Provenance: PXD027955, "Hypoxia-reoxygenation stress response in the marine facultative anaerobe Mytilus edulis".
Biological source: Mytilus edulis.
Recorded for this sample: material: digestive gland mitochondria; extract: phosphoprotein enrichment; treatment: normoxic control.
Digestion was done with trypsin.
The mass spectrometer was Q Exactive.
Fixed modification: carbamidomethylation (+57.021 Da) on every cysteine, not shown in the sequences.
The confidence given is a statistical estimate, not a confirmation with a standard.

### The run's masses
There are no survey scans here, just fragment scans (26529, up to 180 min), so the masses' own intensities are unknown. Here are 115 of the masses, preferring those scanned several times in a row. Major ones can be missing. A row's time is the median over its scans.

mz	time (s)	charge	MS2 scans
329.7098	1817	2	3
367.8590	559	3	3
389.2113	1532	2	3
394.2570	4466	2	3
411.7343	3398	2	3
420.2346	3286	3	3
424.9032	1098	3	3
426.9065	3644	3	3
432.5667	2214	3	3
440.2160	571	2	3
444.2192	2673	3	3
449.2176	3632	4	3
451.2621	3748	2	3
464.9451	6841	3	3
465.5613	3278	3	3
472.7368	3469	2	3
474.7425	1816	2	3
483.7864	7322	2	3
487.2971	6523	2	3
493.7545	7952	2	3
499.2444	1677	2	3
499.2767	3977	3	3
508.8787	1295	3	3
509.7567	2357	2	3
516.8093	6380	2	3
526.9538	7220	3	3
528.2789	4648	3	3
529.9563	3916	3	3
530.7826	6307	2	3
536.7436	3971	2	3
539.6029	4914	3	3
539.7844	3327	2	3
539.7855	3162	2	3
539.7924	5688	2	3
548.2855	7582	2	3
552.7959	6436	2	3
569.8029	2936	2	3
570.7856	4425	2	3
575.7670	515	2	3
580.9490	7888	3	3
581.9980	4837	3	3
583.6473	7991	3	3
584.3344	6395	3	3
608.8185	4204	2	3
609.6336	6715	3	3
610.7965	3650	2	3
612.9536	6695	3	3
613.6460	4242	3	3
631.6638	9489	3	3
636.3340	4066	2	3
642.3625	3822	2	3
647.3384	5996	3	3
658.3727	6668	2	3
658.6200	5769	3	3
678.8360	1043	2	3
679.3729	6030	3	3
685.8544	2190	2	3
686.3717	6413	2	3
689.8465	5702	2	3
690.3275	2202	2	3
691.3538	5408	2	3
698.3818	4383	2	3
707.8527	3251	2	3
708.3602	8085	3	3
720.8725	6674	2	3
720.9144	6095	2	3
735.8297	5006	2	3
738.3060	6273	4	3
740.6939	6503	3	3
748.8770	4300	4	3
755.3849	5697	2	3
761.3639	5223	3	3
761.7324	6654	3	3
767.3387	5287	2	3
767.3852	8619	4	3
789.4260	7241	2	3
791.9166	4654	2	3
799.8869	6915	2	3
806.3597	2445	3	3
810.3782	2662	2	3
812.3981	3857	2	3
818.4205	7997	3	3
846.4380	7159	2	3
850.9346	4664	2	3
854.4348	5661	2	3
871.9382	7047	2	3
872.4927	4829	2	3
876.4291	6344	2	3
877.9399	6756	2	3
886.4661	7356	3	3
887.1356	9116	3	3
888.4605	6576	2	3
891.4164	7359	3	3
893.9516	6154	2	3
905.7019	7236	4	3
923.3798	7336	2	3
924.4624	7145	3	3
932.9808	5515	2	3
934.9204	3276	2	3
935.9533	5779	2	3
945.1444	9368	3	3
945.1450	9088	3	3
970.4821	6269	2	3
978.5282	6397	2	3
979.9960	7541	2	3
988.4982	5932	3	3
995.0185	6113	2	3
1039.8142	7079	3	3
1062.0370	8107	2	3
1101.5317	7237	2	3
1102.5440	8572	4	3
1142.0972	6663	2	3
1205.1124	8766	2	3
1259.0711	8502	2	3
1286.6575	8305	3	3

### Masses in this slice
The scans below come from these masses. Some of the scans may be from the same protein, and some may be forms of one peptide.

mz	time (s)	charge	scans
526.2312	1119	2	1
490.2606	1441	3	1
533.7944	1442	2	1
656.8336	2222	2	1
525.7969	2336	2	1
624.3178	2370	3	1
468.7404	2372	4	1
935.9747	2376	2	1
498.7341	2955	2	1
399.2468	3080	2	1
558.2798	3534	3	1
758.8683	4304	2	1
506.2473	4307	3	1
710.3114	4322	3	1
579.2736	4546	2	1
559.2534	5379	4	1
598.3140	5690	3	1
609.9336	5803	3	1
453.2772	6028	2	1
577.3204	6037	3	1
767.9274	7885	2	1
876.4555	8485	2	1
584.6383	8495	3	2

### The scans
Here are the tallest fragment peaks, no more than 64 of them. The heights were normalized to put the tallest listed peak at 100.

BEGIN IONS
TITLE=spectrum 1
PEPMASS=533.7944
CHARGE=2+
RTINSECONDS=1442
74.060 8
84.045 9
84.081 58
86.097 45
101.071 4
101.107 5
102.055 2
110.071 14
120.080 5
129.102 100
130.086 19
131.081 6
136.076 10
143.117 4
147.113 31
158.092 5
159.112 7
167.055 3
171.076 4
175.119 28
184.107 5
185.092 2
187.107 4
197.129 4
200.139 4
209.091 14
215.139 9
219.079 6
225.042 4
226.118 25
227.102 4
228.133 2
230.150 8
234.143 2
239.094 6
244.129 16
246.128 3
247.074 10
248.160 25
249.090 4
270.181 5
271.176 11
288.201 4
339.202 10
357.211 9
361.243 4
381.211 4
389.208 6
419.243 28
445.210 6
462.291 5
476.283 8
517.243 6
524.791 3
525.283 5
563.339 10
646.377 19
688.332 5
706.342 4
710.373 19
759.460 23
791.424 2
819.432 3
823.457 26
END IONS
Best hit: DKLM[Oxidation]TTITK
Probability: 0.99
From: 1-phosphatidylinositol-5-phosphate 4-kinase (MEDL_59302, A0A8S3UTM7)
Peak annotations:
| m/z | ion |
|---|---|
| 74.060 | immonium T |
| 84.081 | immonium K-NH3 |
| 86.097 | immonium L/I |
| 101.107 | immonium K |
| 129.102 | y1-H2O |
| 130.086 | y1-NH3 |
| 147.113 | y1 |
| 226.118 | b2-H2O |
| 227.102 | b2-NH3 |
| 230.150 | y2-H2O |
| 244.129 | b2 |
| 248.160 | y2 |
| 339.202 | b3-H2O |
| 357.211 | b3 |
| 361.243 | y3 |
| 462.291 | y4 |
| 476.283 | y8++ |
| 524.791 | precursor-H2O++ |
| 525.283 | precursor-NH3++ |
| 563.339 | y5 |
| 646.377 | y6-CH4SO |
| 688.332 | b6-H2O |
| 706.342 | b6 |
| 710.373 | y6 |
| 759.460 | y7-CH4SO |
| 819.432 | b7 |
| 823.457 | y7 |

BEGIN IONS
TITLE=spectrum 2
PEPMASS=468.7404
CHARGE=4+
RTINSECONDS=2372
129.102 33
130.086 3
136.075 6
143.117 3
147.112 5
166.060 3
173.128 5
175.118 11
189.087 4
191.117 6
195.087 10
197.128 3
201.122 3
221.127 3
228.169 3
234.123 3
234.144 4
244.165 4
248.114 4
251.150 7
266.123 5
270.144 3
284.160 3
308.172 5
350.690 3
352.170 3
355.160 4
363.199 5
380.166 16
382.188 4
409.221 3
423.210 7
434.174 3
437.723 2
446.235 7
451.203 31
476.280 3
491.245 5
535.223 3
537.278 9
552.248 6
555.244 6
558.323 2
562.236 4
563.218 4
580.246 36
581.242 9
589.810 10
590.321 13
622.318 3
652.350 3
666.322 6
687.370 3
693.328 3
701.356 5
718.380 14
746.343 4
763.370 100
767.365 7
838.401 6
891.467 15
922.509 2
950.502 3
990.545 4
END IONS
Best hit: HGANAEISTVKPEQYAR as its M+1 isotope
Probability: 0.99
From: 1-phosphatidylinositol-5-phosphate 4-kinase (MEDL_59302, A0A8S3UTM7)
Peak annotations:
| m/z | ion |
|---|---|
| 136.075 | immonium Y |
| 173.128 | int IS-CO |
| 175.118 | y1 |
| 189.087 | int ST |
| 195.087 | b2 |
| 201.122 | int IS |
| 228.169 | int VK |
| 248.114 | b3-H2O |
| 266.123 | b3 |
| 352.170 | a4 |
| 355.160 | int PEQ |
| 380.166 | b4 |
| 382.188 | y6++ |
| 409.221 | y3 |
| 423.210 | a5 |
| 434.174 | b5-NH3 |
| 437.723 | y7-NH3++ |
| 446.235 | y7++ |
| 451.203 | b5 |
| 537.278 | y4 |
| 552.248 | a6 |
| 562.236 | b6-H2O |
| 563.218 | b6-NH3 |
| 580.246 | b6 |
| 589.810 | y10++ |
| 666.322 | y5 |
| 693.328 | b7 |
| 746.343 | y6-NH3 |
| 763.370 | y6 |
| 891.467 | y7 |
| 990.545 | y8 |

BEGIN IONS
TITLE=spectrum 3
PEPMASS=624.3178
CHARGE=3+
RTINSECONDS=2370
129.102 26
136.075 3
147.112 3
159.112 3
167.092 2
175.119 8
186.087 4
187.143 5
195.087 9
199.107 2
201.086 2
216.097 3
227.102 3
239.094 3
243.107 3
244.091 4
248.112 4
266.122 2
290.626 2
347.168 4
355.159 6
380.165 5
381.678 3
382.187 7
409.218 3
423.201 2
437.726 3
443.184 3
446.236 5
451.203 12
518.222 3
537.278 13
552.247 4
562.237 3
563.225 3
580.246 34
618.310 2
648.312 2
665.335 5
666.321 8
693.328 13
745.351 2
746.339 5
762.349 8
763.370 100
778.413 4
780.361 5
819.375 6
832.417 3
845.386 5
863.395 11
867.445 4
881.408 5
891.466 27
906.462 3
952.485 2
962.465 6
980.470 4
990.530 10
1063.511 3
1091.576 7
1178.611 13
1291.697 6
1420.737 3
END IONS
Best hit: HGANAEISTVKPEQYAR
Probability: 0.99
From: 1-phosphatidylinositol-5-phosphate 4-kinase (MEDL_59302, A0A8S3UTM7)
Peak annotations:
| m/z | ion |
|---|---|
| 136.075 | immonium Y |
| 167.092 | a2 |
| 175.119 | y1 |
| 186.087 | int AN |
| 195.087 | b2 |
| 199.107 | int PE-CO |
| 201.086 | int AE |
| 227.102 | int PE |
| 243.107 | int GAN |
| 248.112 | b3-H2O |
| 266.122 | b3 |
| 290.626 | b6++ |
| 347.168 | b7++ |
| 355.159 | int PEQ |
| 380.165 | b4 |
| 381.678 | b8-H2O++ |
| 382.187 | y6++ |
| 409.218 | y3 |
| 437.726 | y7-NH3++ |
| 446.236 | y7++ |
| 451.203 | b5 |
| 518.222 | int PEQY |
| 537.278 | y4 |
| 552.247 | a6 |
| 562.237 | b6-H2O |
| 580.246 | b6 |
| 618.310 | precursor-H2O+++ |
| 648.312 | y5-H2O |
| 665.335 | a7 |
| 666.321 | y5 |
| 693.328 | b7 |
| 746.339 | y6-NH3 |
| 762.349 | b8-H2O |
| 763.370 | y6 |
| 780.361 | b8 |
| 863.395 | b9-H2O |
| 867.445 | y16++ |
| 881.408 | b9 |
| 891.466 | y7 |
| 952.485 | a10 |
| 962.465 | b10-H2O |
| 980.470 | b10 |
| 990.530 | y8 |
| 1091.576 | y9 |
| 1178.611 | y10 |
| 1291.697 | y11 |
| 1420.737 | y12 |

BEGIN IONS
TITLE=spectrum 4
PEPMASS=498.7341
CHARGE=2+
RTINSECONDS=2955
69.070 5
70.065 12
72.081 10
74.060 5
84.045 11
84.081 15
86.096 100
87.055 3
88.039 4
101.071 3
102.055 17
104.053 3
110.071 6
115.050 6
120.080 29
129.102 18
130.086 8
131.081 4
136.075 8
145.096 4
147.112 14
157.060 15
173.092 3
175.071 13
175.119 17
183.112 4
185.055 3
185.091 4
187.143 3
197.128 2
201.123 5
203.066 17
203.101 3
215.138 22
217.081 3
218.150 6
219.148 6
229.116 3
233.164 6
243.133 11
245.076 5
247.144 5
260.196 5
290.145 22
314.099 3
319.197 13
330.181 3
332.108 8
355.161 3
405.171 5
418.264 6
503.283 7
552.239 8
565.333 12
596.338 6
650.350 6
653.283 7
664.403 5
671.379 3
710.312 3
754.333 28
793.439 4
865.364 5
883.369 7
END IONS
Best hit: IETTFDDR
Probability: 0.99
From: Uncharacterized protein (MEDL_53977, A0A8S3UH89)
Peak annotations:
| m/z | ion |
|---|---|
| 74.060 | immonium T |
| 84.045 | immonium E-H2O |
| 86.096 | immonium L/I |
| 88.039 | immonium D |
| 102.055 | immonium E |
| 120.080 | immonium F |
| 175.119 | y1 |
| 185.091 | int TT-H2O |
| 203.101 | int TT |
| 215.138 | a2 |
| 243.133 | b2 |
| 290.145 | y2 |
| 405.171 | y3 |
| 552.239 | y4 |
| 653.283 | y5 |
| 754.333 | y6 |
| 865.364 | y7-H2O |
| 883.369 | y7 |

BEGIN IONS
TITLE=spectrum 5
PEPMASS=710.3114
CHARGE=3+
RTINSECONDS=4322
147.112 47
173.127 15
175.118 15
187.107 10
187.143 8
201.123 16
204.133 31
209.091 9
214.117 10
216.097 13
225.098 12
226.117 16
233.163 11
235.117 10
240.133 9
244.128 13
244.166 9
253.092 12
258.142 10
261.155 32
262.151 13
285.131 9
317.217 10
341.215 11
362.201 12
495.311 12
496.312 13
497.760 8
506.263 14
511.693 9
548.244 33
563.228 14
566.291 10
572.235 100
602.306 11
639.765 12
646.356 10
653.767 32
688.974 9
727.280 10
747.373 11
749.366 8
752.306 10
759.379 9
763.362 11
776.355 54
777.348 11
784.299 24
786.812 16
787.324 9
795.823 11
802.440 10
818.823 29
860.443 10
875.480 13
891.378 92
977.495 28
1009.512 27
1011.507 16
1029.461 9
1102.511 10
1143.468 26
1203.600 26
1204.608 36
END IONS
Best hit: ERFDIDDHDYM[Oxidation]NSLTNK
Probability: 0.98
From: 1-phosphatidylinositol-5-phosphate 4-kinase (MEDL_59302, A0A8S3UTM7)
Peak annotations:
| m/z | ion |
|---|---|
| 147.112 | y1 |
| 173.127 | int SL-CO |
| 201.123 | int SL |
| 216.097 | int TN |
| 225.098 | int DH-CO |
| 244.128 | y2-NH3 |
| 253.092 | int DH |
| 261.155 | y2 |
| 362.201 | y3 |
| 548.244 | b4 |
| 563.228 | b9-H2O++ |
| 572.235 | b9++ |
| 653.767 | b10++ |
| 688.974 | precursor-CH4SO+++ |
| 727.280 | b11++ |
| 776.355 | b6 |
| 784.299 | b12++ |
| 818.823 | b13-H2O++ |
| 891.378 | b7 |
| 1143.468 | b9 |

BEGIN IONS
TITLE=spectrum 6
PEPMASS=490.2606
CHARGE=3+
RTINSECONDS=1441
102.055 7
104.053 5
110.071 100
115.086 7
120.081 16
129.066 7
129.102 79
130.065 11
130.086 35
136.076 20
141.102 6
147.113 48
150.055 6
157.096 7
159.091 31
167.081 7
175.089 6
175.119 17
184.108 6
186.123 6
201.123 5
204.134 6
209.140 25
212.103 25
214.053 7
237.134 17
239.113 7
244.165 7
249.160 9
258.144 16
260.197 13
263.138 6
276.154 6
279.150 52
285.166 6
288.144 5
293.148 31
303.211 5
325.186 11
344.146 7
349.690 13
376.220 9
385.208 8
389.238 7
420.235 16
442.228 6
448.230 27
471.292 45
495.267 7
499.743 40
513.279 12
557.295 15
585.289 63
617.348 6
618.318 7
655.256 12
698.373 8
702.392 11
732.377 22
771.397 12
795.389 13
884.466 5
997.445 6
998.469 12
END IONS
Best hit: RQYHLANDPNLK
Probability: 0.99
From: 1,4-alpha-glucan branching enzyme (MEDL_23370, A0A8S3RKR2)
Peak annotations:
| m/z | ion |
|---|---|
| 110.071 | immonium H |
| 129.102 | y1-H2O |
| 130.086 | y1-NH3 |
| 136.076 | immonium Y |
| 147.113 | y1 |
| 184.108 | int PN-CO |
| 212.103 | int PN |
| 260.197 | y2 |
| 285.166 | b2 |
| 293.148 | b4++ |
| 325.186 | int PNL |
| 349.690 | b5++ |
| 385.208 | b6++ |
| 420.235 | a3 |
| 442.228 | b7++ |
| 448.230 | b3 |
| 471.292 | y4 |
| 499.743 | b8++ |
| 557.295 | a4 |
| 585.289 | b4 |
| 698.373 | b5 |
| 771.397 | y7 |
| 998.469 | b8 |

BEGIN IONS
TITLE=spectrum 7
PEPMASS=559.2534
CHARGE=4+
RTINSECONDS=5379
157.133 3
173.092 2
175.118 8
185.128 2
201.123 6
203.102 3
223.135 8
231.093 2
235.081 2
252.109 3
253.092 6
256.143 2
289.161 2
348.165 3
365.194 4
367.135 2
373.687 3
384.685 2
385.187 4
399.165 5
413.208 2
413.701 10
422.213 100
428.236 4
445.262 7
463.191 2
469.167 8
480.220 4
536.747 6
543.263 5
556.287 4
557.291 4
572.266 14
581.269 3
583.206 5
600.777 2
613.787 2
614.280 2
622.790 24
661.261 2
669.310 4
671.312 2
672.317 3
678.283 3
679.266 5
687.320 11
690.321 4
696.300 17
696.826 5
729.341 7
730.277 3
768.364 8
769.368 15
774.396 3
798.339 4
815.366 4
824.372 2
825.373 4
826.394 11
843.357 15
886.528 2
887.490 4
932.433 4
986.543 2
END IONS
Best hit: LNHDTDFFTANDPWDNRR
Probability: 0.99
From: 1,4-alpha-glucan branching enzyme (MEDL_23370, A0A8S3RKR2)
Peak annotations:
| m/z | ion |
|---|---|
| 173.092 | int TA |
| 175.118 | y1 |
| 223.135 | y3++ |
| 252.109 | int NH |
| 253.092 | int HD |
| 348.165 | b3-NH3 |
| 365.194 | b3 |
| 367.135 | int NHD |
| 373.687 | y5++ |
| 399.165 | int DPW |
| 413.208 | y6-H2O++ |
| 413.701 | y6-NH3++ |
| 422.213 | y6++ |
| 428.236 | y3-NH3 |
| 445.262 | y3 |
| 463.191 | b4-NH3 |
| 469.167 | int HDTD |
| 480.220 | b4 |
| 536.747 | y8++ |
| 543.263 | y4-NH3 |
| 572.266 | y9++ |
| 581.269 | b5 |
| 613.787 | y10-H2O++ |
| 614.280 | y10-NH3++ |
| 622.790 | y10++ |
| 669.310 | int PWDNR |
| 678.283 | b6-H2O |
| 679.266 | b6-NH3 |
| 687.320 | y11-H2O++ |
| 729.341 | y5-NH3 |
| 815.366 | a7 |
| 826.394 | y6-NH3 |
| 843.357 | b7 |

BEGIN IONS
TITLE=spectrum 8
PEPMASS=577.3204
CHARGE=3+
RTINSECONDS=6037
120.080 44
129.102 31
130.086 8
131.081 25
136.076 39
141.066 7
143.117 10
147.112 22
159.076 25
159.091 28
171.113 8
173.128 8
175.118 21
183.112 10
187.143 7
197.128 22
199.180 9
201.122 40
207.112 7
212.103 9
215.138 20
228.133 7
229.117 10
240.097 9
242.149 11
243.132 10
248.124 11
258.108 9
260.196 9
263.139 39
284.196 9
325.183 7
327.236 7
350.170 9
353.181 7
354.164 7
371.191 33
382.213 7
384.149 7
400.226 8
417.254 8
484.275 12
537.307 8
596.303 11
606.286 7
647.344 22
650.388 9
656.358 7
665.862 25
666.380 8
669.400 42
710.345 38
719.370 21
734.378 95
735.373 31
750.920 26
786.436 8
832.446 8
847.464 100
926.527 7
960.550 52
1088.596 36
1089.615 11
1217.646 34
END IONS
Best hit: ASAGLLEQILSTENRK
Probability: 0.99
From: ADP-ribosyl cyclase/cyclic ADP-ribose hydrolase (MEDL_1258, A0A8S3PPX2)
Peak annotations:
| m/z | ion |
|---|---|
| 129.102 | y1-H2O |
| 130.086 | y1-NH3 |
| 131.081 | a2 |
| 141.066 | b2-H2O |
| 143.117 | int GL-CO |
| 147.112 | y1 |
| 159.076 | b2 |
| 171.113 | int GL |
| 173.128 | int LS-CO |
| 183.112 | int LS-H2O |
| 201.122 | int LS |
| 212.103 | b3-H2O |
| 215.138 | int LE-CO |
| 240.097 | int EQ-H2O |
| 242.149 | int QI |
| 243.132 | int LE |
| 258.108 | int EQ |
| 284.196 | int GLL |
| 353.181 | int LEQ-H2O |
| 371.191 | int LEQ |
| 382.213 | b5-H2O |
| 417.254 | y3 |
| 484.275 | int LLEQ |
| 647.344 | y5 |
| 665.862 | y11++ |
| 734.378 | y6 |
| 750.920 | y13++ |
| 786.436 | y14++ |
| 847.464 | y7 |
| 960.550 | y8 |
| 1088.596 | y9 |
| 1217.646 | y10 |

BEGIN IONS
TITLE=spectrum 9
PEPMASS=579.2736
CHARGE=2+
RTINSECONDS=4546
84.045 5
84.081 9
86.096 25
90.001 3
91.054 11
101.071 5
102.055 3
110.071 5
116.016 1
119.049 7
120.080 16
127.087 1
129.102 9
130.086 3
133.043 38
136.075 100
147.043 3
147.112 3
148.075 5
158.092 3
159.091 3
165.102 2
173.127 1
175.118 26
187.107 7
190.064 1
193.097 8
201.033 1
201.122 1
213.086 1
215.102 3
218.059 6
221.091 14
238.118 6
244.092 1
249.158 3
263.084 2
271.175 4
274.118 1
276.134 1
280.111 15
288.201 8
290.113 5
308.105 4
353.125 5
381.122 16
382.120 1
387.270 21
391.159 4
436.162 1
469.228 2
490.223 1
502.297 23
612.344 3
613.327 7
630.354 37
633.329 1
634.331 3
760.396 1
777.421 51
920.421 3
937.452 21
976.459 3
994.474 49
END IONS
Best hit: YGCFQDVIR
Probability: 0.99
From: 1,4-alpha-glucan branching enzyme (MEDL_23370, A0A8S3RKR2)
Peak annotations:
| m/z | ion |
|---|---|
| 84.045 | immonium Q-NH3 |
| 86.096 | immonium L/I |
| 101.071 | immonium Q |
| 120.080 | immonium F |
| 133.043 | immonium C(cam) |
| 136.075 | immonium Y |
| 158.092 | y1-NH3 |
| 175.118 | y1 |
| 187.107 | int DV-CO |
| 190.064 | int GC-CO |
| 193.097 | a2 |
| 215.102 | int DV |
| 218.059 | int GC |
| 221.091 | b2 |
| 244.092 | int QD |
| 271.175 | y2-NH3 |
| 276.134 | int FQ |
| 280.111 | int CF-CO |
| 288.201 | y2 |
| 308.105 | int CF |
| 353.125 | a3 |
| 381.122 | b3 |
| 387.270 | y3 |
| 391.159 | int FQD |
| 436.162 | int CFQ |
| 469.228 | y7++ |
| 502.297 | y4 |
| 612.344 | y5-H2O |
| 613.327 | y5-NH3 |
| 630.354 | y5 |
| 760.396 | y6-NH3 |
| 777.421 | y6 |
| 920.421 | y7-NH3 |
| 937.452 | y7 |
| 976.459 | y8-H2O |
| 994.474 | y8 |

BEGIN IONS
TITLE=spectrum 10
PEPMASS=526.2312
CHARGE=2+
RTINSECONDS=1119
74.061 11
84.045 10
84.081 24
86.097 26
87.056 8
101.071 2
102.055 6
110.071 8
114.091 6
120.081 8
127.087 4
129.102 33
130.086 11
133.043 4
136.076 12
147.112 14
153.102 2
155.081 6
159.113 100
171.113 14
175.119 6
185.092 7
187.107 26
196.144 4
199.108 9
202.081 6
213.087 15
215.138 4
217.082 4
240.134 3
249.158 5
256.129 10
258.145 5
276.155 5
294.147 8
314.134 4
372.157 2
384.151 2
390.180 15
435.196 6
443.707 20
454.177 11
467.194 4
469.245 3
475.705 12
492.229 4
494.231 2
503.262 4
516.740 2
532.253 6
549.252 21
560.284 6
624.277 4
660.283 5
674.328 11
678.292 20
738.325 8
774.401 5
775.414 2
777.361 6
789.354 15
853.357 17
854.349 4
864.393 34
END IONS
Best hit: TPDNGICM[Oxidation]K
Probability: 0.99
From: 1,4-alpha-glucan branching enzyme (MEDL_23370, A0A8S3RKR2)
Peak annotations:
| m/z | ion |
|---|---|
| 74.061 | a1 |
| 84.081 | immonium K-NH3 |
| 86.097 | immonium L/I |
| 87.056 | immonium N |
| 129.102 | y1-H2O |
| 130.086 | y1-NH3 |
| 133.043 | immonium C(cam) |
| 147.112 | y1 |
| 171.113 | a2 |
| 199.108 | b2 |
| 294.147 | y2 |
| 314.134 | b3 |
| 384.151 | int PDNG |
| 390.180 | y3-CH4SO |
| 443.707 | y8-CH4SO++ |
| 454.177 | y3 |
| 475.705 | y8++ |
| 494.231 | precursor-CH4SO++ |
| 503.262 | y4-CH4SO |
| 549.252 | y4-H2O |
| 560.284 | y5-CH4SO |
| 624.277 | y5 |
| 674.328 | y6-CH4SO |
| 738.325 | y6 |
| 789.354 | y7-CH4SO |
| 853.357 | y7 |

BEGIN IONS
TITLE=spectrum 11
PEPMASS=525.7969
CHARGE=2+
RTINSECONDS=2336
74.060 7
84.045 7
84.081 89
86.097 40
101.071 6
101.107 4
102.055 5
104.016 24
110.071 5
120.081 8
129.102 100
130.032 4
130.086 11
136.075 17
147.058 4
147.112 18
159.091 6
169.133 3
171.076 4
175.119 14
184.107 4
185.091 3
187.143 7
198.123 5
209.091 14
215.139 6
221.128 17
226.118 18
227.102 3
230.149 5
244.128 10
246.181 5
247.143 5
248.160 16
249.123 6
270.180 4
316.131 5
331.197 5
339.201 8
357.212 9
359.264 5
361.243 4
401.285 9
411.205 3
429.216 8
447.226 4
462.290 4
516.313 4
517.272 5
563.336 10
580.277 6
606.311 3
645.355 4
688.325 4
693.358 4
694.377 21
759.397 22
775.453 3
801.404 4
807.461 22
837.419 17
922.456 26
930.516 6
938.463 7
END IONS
Relative to scan 1, the neutral mass is about 15.99 Da lighter. The peaks in common include that scan's b2, b3, y1, y2, y3, y4 and y5. Moved by the same mass: that scan's y6 to 694.377, y7 to 807.461.
Best hit: DKLMTTITK
Probability: 0.99
From: 1-phosphatidylinositol-5-phosphate 4-kinase (MEDL_59302, A0A8S3UTM7)
Peak annotations:
| m/z | ion |
|---|---|
| 74.060 | immonium T |
| 84.081 | immonium K-NH3 |
| 86.097 | immonium L/I |
| 101.107 | immonium K |
| 129.102 | y1-H2O |
| 130.086 | y1-NH3 |
| 147.112 | y1 |
| 226.118 | b2-H2O |
| 227.102 | b2-NH3 |
| 230.149 | y2-H2O |
| 244.128 | b2 |
| 248.160 | y2 |
| 339.201 | b3-H2O |
| 357.212 | b3 |
| 361.243 | y3 |
| 447.226 | int LMTT |
| 462.290 | y4 |
| 563.336 | y5 |
| 694.377 | y6 |
| 807.461 | y7 |
Apparently also in the isolation window: KYNEDLLR (2+), giving y1 175.119, y3 401.285, y4 516.313, y5 645.355, y6 759.397, y7 922.456

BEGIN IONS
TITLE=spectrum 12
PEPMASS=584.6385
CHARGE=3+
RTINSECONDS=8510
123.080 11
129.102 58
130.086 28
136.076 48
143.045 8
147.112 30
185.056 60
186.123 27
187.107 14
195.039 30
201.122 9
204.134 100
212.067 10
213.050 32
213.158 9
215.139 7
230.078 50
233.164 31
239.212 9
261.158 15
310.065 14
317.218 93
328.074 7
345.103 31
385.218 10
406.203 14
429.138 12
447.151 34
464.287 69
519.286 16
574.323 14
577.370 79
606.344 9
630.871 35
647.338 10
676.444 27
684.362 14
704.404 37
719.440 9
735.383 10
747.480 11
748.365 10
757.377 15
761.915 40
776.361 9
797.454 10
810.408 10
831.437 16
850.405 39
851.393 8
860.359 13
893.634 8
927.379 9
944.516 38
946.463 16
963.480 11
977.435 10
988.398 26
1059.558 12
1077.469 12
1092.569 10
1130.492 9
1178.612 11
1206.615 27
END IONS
Best hit: DNDFIRDEAVLFLGK
Probability: 0.99
From: 1-phosphatidylinositol-5-phosphate 4-kinase (MEDL_59302, A0A8S3UTM7)
Peak annotations:
| m/z | ion |
|---|---|
| 129.102 | y1-H2O |
| 130.086 | y1-NH3 |
| 147.112 | y1 |
| 186.123 | y2-H2O |
| 187.107 | y2-NH3 |
| 204.134 | y2 |
| 212.067 | b2-H2O |
| 213.050 | b2-NH3 |
| 213.158 | int VL |
| 230.078 | b2 |
| 233.164 | int FI-CO |
| 261.158 | int FI |
| 317.218 | y3 |
| 328.074 | b3-NH3 |
| 345.103 | b3 |
| 385.218 | int IRD |
| 464.287 | y4 |
| 574.323 | y10++ |
| 577.370 | y5 |
| 630.871 | y11++ |
| 676.444 | y6 |
| 704.404 | y12++ |
| 747.480 | y7 |
| 761.915 | y13++ |
| 988.398 | b8-NH3 |

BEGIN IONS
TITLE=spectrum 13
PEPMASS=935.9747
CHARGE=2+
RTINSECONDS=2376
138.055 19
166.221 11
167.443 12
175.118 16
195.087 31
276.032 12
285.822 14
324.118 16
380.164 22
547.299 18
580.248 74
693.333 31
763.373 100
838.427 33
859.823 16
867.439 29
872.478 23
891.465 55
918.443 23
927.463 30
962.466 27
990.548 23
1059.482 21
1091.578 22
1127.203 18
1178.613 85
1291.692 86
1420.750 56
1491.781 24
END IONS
The same neutral mass as scan 3, in a different charge state and at about the same time. Shared peaks include scan 3's y6, y7, y8, y9, y10, y11, y12 and y16++.
Best hit: HGANAEISTVKPEQYAR
Probability: 0.99
From: 1-phosphatidylinositol-5-phosphate 4-kinase (MEDL_59302, A0A8S3UTM7)
Peak annotations:
| m/z | ion |
|---|---|
| 175.118 | y1 |
| 195.087 | b2 |
| 380.164 | b4 |
| 580.248 | b6 |
| 693.333 | b7 |
| 763.373 | y6 |
| 867.439 | y16++ |
| 891.465 | y7 |
| 927.463 | precursor-NH3++ |
| 962.466 | b10-H2O |
| 990.548 | y8 |
| 1091.578 | y9 |
| 1178.613 | y10 |
| 1291.692 | y11 |
| 1420.750 | y12 |
| 1491.781 | y13 |

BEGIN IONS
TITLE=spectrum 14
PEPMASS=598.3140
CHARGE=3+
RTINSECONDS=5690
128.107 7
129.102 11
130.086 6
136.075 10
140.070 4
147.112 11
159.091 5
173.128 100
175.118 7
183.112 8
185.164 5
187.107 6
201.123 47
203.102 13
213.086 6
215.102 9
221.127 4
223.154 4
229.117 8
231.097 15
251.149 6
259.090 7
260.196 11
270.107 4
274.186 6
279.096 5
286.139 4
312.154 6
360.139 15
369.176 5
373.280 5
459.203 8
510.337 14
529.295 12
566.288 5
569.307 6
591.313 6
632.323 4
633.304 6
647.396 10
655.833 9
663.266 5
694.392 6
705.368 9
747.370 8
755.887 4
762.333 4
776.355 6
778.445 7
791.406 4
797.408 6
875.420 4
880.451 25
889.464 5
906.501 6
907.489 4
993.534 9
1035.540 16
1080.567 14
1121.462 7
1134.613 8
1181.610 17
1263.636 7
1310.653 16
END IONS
Best hit: SLVTEEVEQMHHILK
Probability: 0.99
From: 1-phosphatidylinositol-5-phosphate 4-kinase (MEDL_59302, A0A8S3UTM7)
Peak annotations:
| m/z | ion |
|---|---|
| 129.102 | y1-H2O |
| 130.086 | y1-NH3 |
| 147.112 | y1 |
| 173.128 | a2 |
| 183.112 | b2-H2O |
| 201.123 | b2 |
| 203.102 | int TE-CO |
| 213.086 | int TE-H2O |
| 223.154 | int HI-CO |
| 229.117 | int EV |
| 231.097 | int TE |
| 251.149 | int HI |
| 259.090 | int EE |
| 260.196 | y2 |
| 360.139 | int TEE |
| 373.280 | y3 |
| 510.337 | y4 |
| 632.323 | y10++ |
| 633.304 | b11-H2O++ |
| 647.396 | y5 |
| 747.370 | y12++ |
| 778.445 | y6 |
| 889.464 | y7-NH3 |
| 906.501 | y7 |
| 1035.540 | y8 |
| 1134.613 | y9 |
| 1263.636 | y10 |
Apparently also in the isolation window: VDATVETSLGEKYEVR (3+), giving y1 175.118, b2 215.102, y2 274.186, b3 286.139, y4 566.288, y7 880.451, y8 993.534, y9 1080.567, y10 1181.610, y11 1310.653

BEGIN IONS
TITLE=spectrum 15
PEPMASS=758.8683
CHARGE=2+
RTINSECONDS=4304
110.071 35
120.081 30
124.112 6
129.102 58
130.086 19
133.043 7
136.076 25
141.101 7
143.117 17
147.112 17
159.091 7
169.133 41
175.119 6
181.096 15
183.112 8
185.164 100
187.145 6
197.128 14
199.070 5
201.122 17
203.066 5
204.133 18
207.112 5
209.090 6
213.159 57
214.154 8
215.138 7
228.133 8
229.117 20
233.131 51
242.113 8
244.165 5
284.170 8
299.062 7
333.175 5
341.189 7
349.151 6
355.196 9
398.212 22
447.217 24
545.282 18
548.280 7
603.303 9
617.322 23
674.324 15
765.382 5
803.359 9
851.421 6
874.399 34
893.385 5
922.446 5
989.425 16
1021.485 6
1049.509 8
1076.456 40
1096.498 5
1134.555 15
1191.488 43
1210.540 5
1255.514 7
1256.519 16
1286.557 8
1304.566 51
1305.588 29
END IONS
Best hit: LVLDSDAEEFGGHK
Probability: 0.99
From: 1,4-alpha-glucan branching enzyme (MEDL_23370, A0A8S3RKR2)
Peak annotations:
| m/z | ion |
|---|---|
| 110.071 | immonium H |
| 120.081 | immonium F |
| 129.102 | y1-H2O |
| 130.086 | y1-NH3 |
| 147.112 | y1 |
| 185.164 | a2 |
| 201.122 | int LD-CO |
| 203.066 | int DS |
| 213.159 | b2 |
| 229.117 | int LD |
| 284.170 | y2 |
| 341.189 | y3 |
| 398.212 | y4 |
| 545.282 | y5 |
| 674.324 | y6 |
| 803.359 | y7 |
| 874.399 | y8 |
| 989.425 | y9 |
| 1076.456 | y10 |
| 1191.488 | y11 |
| 1286.557 | y12-H2O |
| 1304.566 | y12 |

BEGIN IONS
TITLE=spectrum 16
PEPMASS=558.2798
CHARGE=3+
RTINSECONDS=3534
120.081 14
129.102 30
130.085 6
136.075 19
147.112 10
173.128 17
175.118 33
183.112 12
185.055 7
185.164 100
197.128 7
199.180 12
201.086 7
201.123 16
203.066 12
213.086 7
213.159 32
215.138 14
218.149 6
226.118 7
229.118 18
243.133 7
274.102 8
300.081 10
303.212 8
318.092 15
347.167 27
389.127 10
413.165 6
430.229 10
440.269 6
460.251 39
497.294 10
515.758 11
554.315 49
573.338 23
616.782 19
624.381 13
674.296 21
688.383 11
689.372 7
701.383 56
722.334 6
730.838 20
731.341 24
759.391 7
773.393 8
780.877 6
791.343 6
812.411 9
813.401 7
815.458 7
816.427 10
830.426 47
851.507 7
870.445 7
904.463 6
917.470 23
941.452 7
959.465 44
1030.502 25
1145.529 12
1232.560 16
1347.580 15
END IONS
Against scan 15, the neutral mass is about 156.10 Da heavier. Recurring here: that scan's b2. Moved by the same mass: scan 15's y1 to 303.212 (y2 here), y2 to 440.269 (y3 here), y3 to 497.294 (y4 here), y4 to 554.315 (y5 here), y5 to 701.383 (y6 here).
Best hit: LVLDSDAEEFGGHKR
Probability: 0.99
From: 1,4-alpha-glucan branching enzyme (MEDL_23370, A0A8S3RKR2)
Peak annotations:
| m/z | ion |
|---|---|
| 120.081 | immonium F |
| 175.118 | y1 |
| 185.055 | int DS-H2O |
| 185.164 | a2 |
| 201.086 | int AE |
| 201.123 | int LD-CO |
| 203.066 | int DS |
| 213.159 | b2 |
| 229.118 | int LD |
| 274.102 | int SDA |
| 300.081 | int DSD-H2O |
| 303.212 | y2 |
| 318.092 | int DSD |
| 389.127 | int DSDA |
| 440.269 | y3 |
| 497.294 | y4 |
| 515.758 | y9++ |
| 554.315 | y5 |
| 616.782 | y11++ |
| 674.296 | y12++ |
| 701.383 | y6 |
| 722.334 | y13-NH3++ |
| 730.838 | y13++ |
| 731.341 | y13++ M+1 |
| 812.411 | y7-H2O |
| 813.401 | y7-NH3 |
| 830.426 | y7 |
| 941.452 | y8-H2O |
| 959.465 | y8 |
| 1030.502 | y9 |
| 1145.529 | y10 |
| 1232.560 | y11 |
| 1347.580 | y12 |

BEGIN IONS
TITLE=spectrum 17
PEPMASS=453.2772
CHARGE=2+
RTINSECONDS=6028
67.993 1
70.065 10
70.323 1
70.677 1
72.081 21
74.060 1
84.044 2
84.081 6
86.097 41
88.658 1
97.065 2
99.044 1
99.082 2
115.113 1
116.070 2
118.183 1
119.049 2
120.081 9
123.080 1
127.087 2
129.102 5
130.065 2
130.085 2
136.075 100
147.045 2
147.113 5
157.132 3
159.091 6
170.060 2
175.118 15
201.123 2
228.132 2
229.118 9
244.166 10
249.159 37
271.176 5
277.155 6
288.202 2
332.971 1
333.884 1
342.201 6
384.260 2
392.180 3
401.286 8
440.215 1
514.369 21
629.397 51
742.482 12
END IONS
Best hit: YLDLLLR
Probability: 0.95
From: KDM8 (MEDL_62043, A0A8S3V204)
Peak annotations:
| m/z | ion |
|---|---|
| 86.097 | immonium L/I |
| 136.075 | immonium Y |
| 175.118 | y1 |
| 201.123 | int LD-CO |
| 229.118 | int LD |
| 249.159 | a2 |
| 271.176 | y2-NH3 |
| 277.155 | b2 |
| 288.202 | y2 |
| 342.201 | int LDL |
| 384.260 | y3-NH3 |
| 392.180 | b3 |
| 401.286 | y3 |
| 514.369 | y4 |
| 629.397 | y5 |
| 742.482 | y6 |

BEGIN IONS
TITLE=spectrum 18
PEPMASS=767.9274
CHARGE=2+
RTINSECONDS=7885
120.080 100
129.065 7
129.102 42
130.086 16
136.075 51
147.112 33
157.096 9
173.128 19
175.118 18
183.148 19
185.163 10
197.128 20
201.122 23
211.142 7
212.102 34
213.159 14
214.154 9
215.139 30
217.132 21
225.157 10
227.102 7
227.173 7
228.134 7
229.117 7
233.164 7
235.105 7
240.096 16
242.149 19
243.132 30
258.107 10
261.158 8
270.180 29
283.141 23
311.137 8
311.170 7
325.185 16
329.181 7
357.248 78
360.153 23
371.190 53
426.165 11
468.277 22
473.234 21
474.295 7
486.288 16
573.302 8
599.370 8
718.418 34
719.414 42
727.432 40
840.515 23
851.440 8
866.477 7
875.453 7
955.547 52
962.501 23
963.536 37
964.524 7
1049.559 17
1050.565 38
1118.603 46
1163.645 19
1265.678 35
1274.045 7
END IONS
Best hit: VGIFYDIGAIEPLK
Probability: 0.99
From: ADP-ribosyl cyclase/cyclic ADP-ribose hydrolase (MEDL_1258, A0A8S3PPX2)
Peak annotations:
| m/z | ion |
|---|---|
| 120.080 | immonium F |
| 129.065 | int GA |
| 129.102 | a2 |
| 130.086 | y1-NH3 |
| 136.075 | immonium Y |
| 147.112 | y1 |
| 157.096 | b2 |
| 183.148 | int PL-CO |
| 201.122 | int DI-CO |
| 211.142 | int PL |
| 215.139 | int IE-CO |
| 227.102 | int EP |
| 229.117 | int DI |
| 233.164 | int IF-CO |
| 242.149 | int IGA |
| 243.132 | int IE |
| 261.158 | int IF |
| 270.180 | b3 |
| 283.141 | int FY-CO |
| 311.137 | int FY |
| 357.248 | y3 |
| 371.190 | int GAIE |
| 426.165 | int FYD |
| 468.277 | y4-H2O |
| 486.288 | y4 |
| 599.370 | y5 |
| 727.432 | y7 |
| 840.515 | y8 |
| 955.547 | y9 |
| 1049.559 | b10 |
| 1118.603 | y10 |
| 1265.678 | y11 |

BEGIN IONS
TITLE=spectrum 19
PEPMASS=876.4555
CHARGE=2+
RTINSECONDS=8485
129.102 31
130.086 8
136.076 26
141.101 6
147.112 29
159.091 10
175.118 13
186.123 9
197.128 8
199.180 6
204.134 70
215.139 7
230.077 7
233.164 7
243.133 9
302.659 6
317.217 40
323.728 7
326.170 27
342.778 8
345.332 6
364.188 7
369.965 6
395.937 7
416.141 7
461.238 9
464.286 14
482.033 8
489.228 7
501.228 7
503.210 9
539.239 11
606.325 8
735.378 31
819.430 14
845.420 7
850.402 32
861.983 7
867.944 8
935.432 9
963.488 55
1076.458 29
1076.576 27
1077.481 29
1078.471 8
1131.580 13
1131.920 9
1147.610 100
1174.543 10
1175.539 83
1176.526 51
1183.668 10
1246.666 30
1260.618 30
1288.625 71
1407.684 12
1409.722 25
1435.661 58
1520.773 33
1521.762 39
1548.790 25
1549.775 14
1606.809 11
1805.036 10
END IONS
Same neutral mass as scan 12, in a different charge state and at about the same time. Shared peaks include that scan's b2, y1, y2, y3 and y4.
Best hit: DNDFIRDEAVLFLGK
Probability: 0.99
From: 1-phosphatidylinositol-5-phosphate 4-kinase (MEDL_59302, A0A8S3UTM7)
Peak annotations:
| m/z | ion |
|---|---|
| 129.102 | y1-H2O |
| 130.086 | y1-NH3 |
| 147.112 | y1 |
| 186.123 | y2-H2O |
| 204.134 | y2 |
| 230.077 | b2 |
| 317.217 | y3 |
| 464.286 | y4 |
| 503.210 | b8++ |
| 867.944 | precursor-NH3++ |
| 1076.458 | b9 |
| 1175.539 | b10 |
| 1260.618 | a11 |
| 1288.625 | b11 |
| 1407.684 | a12 |
| 1435.661 | b12 |
| 1520.773 | a13 |
| 1548.790 | b13 |
Apparently also in the isolation window: ELTYVAIIDENGIFR (2+), giving y1 175.118, b2 243.133, y6 735.378, y7 850.402, y8 963.488, y9 1076.576, y10 1147.610

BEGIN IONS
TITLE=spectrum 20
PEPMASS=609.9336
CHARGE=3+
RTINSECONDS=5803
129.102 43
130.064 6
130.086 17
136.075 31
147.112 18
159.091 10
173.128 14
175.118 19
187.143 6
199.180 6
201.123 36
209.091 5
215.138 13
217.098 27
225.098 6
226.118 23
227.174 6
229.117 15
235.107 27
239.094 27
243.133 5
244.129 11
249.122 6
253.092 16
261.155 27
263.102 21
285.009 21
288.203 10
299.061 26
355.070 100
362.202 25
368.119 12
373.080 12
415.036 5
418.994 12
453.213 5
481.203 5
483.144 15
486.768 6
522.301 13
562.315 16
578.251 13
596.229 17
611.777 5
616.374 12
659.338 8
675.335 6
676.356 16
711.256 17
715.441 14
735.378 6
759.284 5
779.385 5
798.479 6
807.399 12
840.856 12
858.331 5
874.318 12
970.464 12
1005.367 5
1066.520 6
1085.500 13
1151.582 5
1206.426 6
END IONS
Relative to scan 5, this peptide measures about 301.13 Da lighter. Recurring here: scan 5's y1, y2 and y3.
Best hit: FDIDDHDYMNSLTNK
Probability: 0.99
From: 1-phosphatidylinositol-5-phosphate 4-kinase (MEDL_59302, A0A8S3UTM7)
Peak annotations:
| m/z | ion |
|---|---|
| 129.102 | y1-H2O |
| 130.086 | y1-NH3 |
| 136.075 | immonium Y |
| 147.112 | y1 |
| 235.107 | a2 |
| 244.129 | y2-NH3 |
| 261.155 | y2 |
| 263.102 | b2 |
| 362.202 | y3 |
| 368.119 | int DDH |
| 481.203 | int IDDH |
| 483.144 | int DDHD |
| 562.315 | y5 |
| 611.777 | y10++ |
| 659.338 | y6-NH3 |
| 676.356 | y6 |
| 807.399 | y7 |
| 840.856 | y14++ |
| 858.331 | b7 |
| 970.464 | y8 |
| 1085.500 | y9 |

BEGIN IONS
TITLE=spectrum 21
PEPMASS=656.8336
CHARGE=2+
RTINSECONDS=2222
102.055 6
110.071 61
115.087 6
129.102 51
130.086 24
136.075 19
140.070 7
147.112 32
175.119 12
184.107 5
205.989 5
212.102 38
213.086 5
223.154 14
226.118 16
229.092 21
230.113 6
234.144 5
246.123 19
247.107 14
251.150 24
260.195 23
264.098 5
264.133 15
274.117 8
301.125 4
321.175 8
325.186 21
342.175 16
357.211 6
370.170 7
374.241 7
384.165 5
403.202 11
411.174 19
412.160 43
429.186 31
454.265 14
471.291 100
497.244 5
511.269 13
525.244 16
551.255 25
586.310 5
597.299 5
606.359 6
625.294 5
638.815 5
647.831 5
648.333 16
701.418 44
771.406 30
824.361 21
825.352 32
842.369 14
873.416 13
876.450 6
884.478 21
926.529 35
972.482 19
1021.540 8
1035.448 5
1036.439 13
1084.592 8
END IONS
Relative to scan 6, the neutral mass is about 156.11 Da lighter. Recurring here: that scan's y1, y2 and y4. Moved by the same mass: that scan's b4 to 429.186 (b3 here), b8 to 842.369 (b7 here).
Best hit: QYHLANDPNLK
Probability: 0.99
From: 1,4-alpha-glucan branching enzyme (MEDL_23370, A0A8S3RKR2)
Peak annotations:
| m/z | ion |
|---|---|
| 110.071 | immonium H |
| 129.102 | y1-H2O |
| 130.086 | y1-NH3 |
| 136.075 | immonium Y |
| 147.112 | y1 |
| 184.107 | int PN-CO |
| 212.102 | int PN |
| 213.086 | int DP |
| 223.154 | int HL-CO |
| 251.150 | int HL |
| 260.195 | y2 |
| 264.133 | a2 |
| 274.117 | b2-H2O |
| 301.125 | int YH |
| 325.186 | int PNL |
| 342.175 | y6-NH3++ |
| 357.211 | y3-NH3 |
| 374.241 | y3 |
| 411.174 | b3-H2O |
| 412.160 | b3-NH3 |
| 429.186 | b3 |
| 454.265 | y4-NH3 |
| 471.291 | y4 |
| 511.269 | y9++ |
| 525.244 | b4-NH3 |
| 586.310 | y5 |
| 647.831 | precursor-H2O++ |
| 824.361 | b7-H2O |
| 825.352 | b7-NH3 |
| 842.369 | b7 |
| 884.478 | y8 |
| 1021.540 | y9 |
| 1035.448 | b9-H2O |
| 1036.439 | b9-NH3 |

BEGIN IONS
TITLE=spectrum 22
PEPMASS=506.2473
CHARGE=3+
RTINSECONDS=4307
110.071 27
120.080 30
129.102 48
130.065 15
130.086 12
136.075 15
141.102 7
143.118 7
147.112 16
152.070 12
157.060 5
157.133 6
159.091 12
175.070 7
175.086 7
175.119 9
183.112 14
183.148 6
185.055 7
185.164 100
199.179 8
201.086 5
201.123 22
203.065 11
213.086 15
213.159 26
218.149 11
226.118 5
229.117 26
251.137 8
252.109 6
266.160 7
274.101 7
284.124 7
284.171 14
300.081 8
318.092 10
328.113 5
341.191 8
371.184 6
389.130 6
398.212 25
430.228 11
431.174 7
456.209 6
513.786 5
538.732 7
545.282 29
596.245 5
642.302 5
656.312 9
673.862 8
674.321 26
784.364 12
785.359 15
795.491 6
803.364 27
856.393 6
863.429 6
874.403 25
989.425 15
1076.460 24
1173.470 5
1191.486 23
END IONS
The same neutral mass as scan 15, in a different charge state and at about the same time. The peaks in common include scan 15's y4, y5, y6, y7, y8, y9, y10 and y11.
Best hit: LVLDSDAEEFGGHK
Probability: 0.99
From: 1,4-alpha-glucan branching enzyme (MEDL_23370, A0A8S3RKR2)
Peak annotations:
| m/z | ion |
|---|---|
| 110.071 | immonium H |
| 120.080 | immonium F |
| 129.102 | y1-H2O |
| 130.086 | y1-NH3 |
| 147.112 | y1 |
| 175.070 | int DS-CO |
| 185.055 | int DS-H2O |
| 185.164 | a2 |
| 201.086 | int AE |
| 201.123 | int LD-CO |
| 203.065 | int DS |
| 213.159 | b2 |
| 229.117 | int LD |
| 252.109 | int GGH |
| 266.160 | y2-H2O |
| 274.101 | int SDA |
| 284.171 | y2 |
| 300.081 | int DSD-H2O |
| 318.092 | int DSD |
| 341.191 | y3 |
| 389.130 | int DSDA |
| 398.212 | y4 |
| 431.174 | int LDSD |
| 538.732 | y10++ |
| 545.282 | y5 |
| 596.245 | y11++ |
| 656.312 | y6-H2O |
| 674.321 | y6 |
| 785.359 | y7-H2O |
| 803.364 | y7 |
| 856.393 | y8-H2O |
| 874.403 | y8 |
| 989.425 | y9 |
| 1076.460 | y10 |
| 1173.470 | y11-H2O |
| 1191.486 | y11 |

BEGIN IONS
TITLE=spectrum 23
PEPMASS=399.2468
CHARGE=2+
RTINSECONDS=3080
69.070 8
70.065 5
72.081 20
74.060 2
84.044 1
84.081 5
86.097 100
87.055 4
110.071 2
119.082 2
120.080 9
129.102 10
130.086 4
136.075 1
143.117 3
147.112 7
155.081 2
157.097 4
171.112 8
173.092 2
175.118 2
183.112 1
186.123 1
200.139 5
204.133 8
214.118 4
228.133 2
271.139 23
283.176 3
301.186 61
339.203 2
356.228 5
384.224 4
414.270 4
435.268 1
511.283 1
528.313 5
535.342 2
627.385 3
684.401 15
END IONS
Best hit: IGVNIPGK
Probability: 0.99
From: 1,4-alpha-glucan branching enzyme (MEDL_23370, A0A8S3RKR2)
Peak annotations:
| m/z | ion |
|---|---|
| 70.065 | immonium P |
| 72.081 | immonium V |
| 84.081 | immonium K-NH3 |
| 86.097 | immonium L/I |
| 87.055 | immonium N |
| 129.102 | y1-H2O |
| 130.086 | y1-NH3 |
| 143.117 | a2 |
| 147.112 | y1 |
| 155.081 | int PG |
| 157.097 | int GV |
| 171.112 | b2 |
| 186.123 | y2-H2O |
| 200.139 | int NI-CO |
| 204.133 | y2 |
| 214.118 | int VN |
| 228.133 | int NI |
| 271.139 | int GVN |
| 283.176 | y3-H2O |
| 301.186 | y3 |
| 356.228 | a4 |
| 384.224 | b4 |
| 414.270 | y4 |
| 511.283 | y5-NH3 |
| 528.313 | y5 |
| 627.385 | y6 |
| 684.401 | y7 |

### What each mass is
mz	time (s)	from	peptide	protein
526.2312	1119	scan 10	TPDNGICM[Oxidation]K	1,4-alpha-glucan branching enzyme (A0A8S3RKR2)
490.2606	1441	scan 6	RQYHLANDPNLK	1,4-alpha-glucan branching enzyme (A0A8S3RKR2)
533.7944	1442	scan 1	DKLM[Oxidation]TTITK	1-phosphatidylinositol-5-phosphate 4-kinase (A0A8S3UTM7)
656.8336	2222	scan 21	QYHLANDPNLK	1,4-alpha-glucan branching enzyme (A0A8S3RKR2)
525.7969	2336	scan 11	DKLMTTITK	1-phosphatidylinositol-5-phosphate 4-kinase (A0A8S3UTM7)
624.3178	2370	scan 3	HGANAEISTVKPEQYAR	1-phosphatidylinositol-5-phosphate 4-kinase (A0A8S3UTM7)
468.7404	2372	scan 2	HGANAEISTVKPEQYAR as its M+1 isotope	1-phosphatidylinositol-5-phosphate 4-kinase (A0A8S3UTM7)
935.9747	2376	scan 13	HGANAEISTVKPEQYAR	1-phosphatidylinositol-5-phosphate 4-kinase (A0A8S3UTM7)
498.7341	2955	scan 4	IETTFDDR	Uncharacterized protein (A0A8S3UH89)
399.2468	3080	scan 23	IGVNIPGK	1,4-alpha-glucan branching enzyme (A0A8S3RKR2)
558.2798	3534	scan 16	LVLDSDAEEFGGHKR	1,4-alpha-glucan branching enzyme (A0A8S3RKR2)
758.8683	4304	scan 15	LVLDSDAEEFGGHK	1,4-alpha-glucan branching enzyme (A0A8S3RKR2)
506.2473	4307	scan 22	LVLDSDAEEFGGHK	1,4-alpha-glucan branching enzyme (A0A8S3RKR2)
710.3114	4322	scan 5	ERFDIDDHDYM[Oxidation]NSLTNK	1-phosphatidylinositol-5-phosphate 4-kinase (A0A8S3UTM7)
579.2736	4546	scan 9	YGCFQDVIR	1,4-alpha-glucan branching enzyme (A0A8S3RKR2)
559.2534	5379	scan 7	LNHDTDFFTANDPWDNRR	1,4-alpha-glucan branching enzyme (A0A8S3RKR2)
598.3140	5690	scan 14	SLVTEEVEQMHHILK	1-phosphatidylinositol-5-phosphate 4-kinase (A0A8S3UTM7)
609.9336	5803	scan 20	FDIDDHDYMNSLTNK	1-phosphatidylinositol-5-phosphate 4-kinase (A0A8S3UTM7)
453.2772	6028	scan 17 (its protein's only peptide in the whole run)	YLDLLLR	KDM8 (A0A8S3V204) (rests on one peptide)
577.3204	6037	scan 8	ASAGLLEQILSTENRK	ADP-ribosyl cyclase/cyclic ADP-ribose hydrolase (A0A8S3PPX2)
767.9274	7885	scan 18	VGIFYDIGAIEPLK	ADP-ribosyl cyclase/cyclic ADP-ribose hydrolase (A0A8S3PPX2)
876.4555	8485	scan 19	DNDFIRDEAVLFLGK	1-phosphatidylinositol-5-phosphate 4-kinase (A0A8S3UTM7)
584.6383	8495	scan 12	DNDFIRDEAVLFLGK	1-phosphatidylinositol-5-phosphate 4-kinase (A0A8S3UTM7)

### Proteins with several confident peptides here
- Scans 1, 2, 3, 5, 11, 12, 13, 14, 19 and 20: 6 peptides of 1-phosphatidylinositol-5-phosphate 4-kinase (MEDL_59302, A0A8S3UTM7). These scans cover residues 92-108, 135-149, 246-260, 264-272 and 397-413 of its 424 residues.
- Scans 6, 7, 9, 10, 15, 16, 21, 22 and 23: 8 peptides of 1,4-alpha-glucan branching enzyme (MEDL_23370, A0A8S3RKR2). These scans cover residues 34-42, 66-74, 553-564, 627-634 and 637-669 of its 688 residues.
- Scans 8 and 18: 2 peptides of ADP-ribosyl cyclase/cyclic ADP-ribose hydrolase (MEDL_1258, A0A8S3PPX2). These scans cover residues 329-344 and 545-558 of its 957 residues.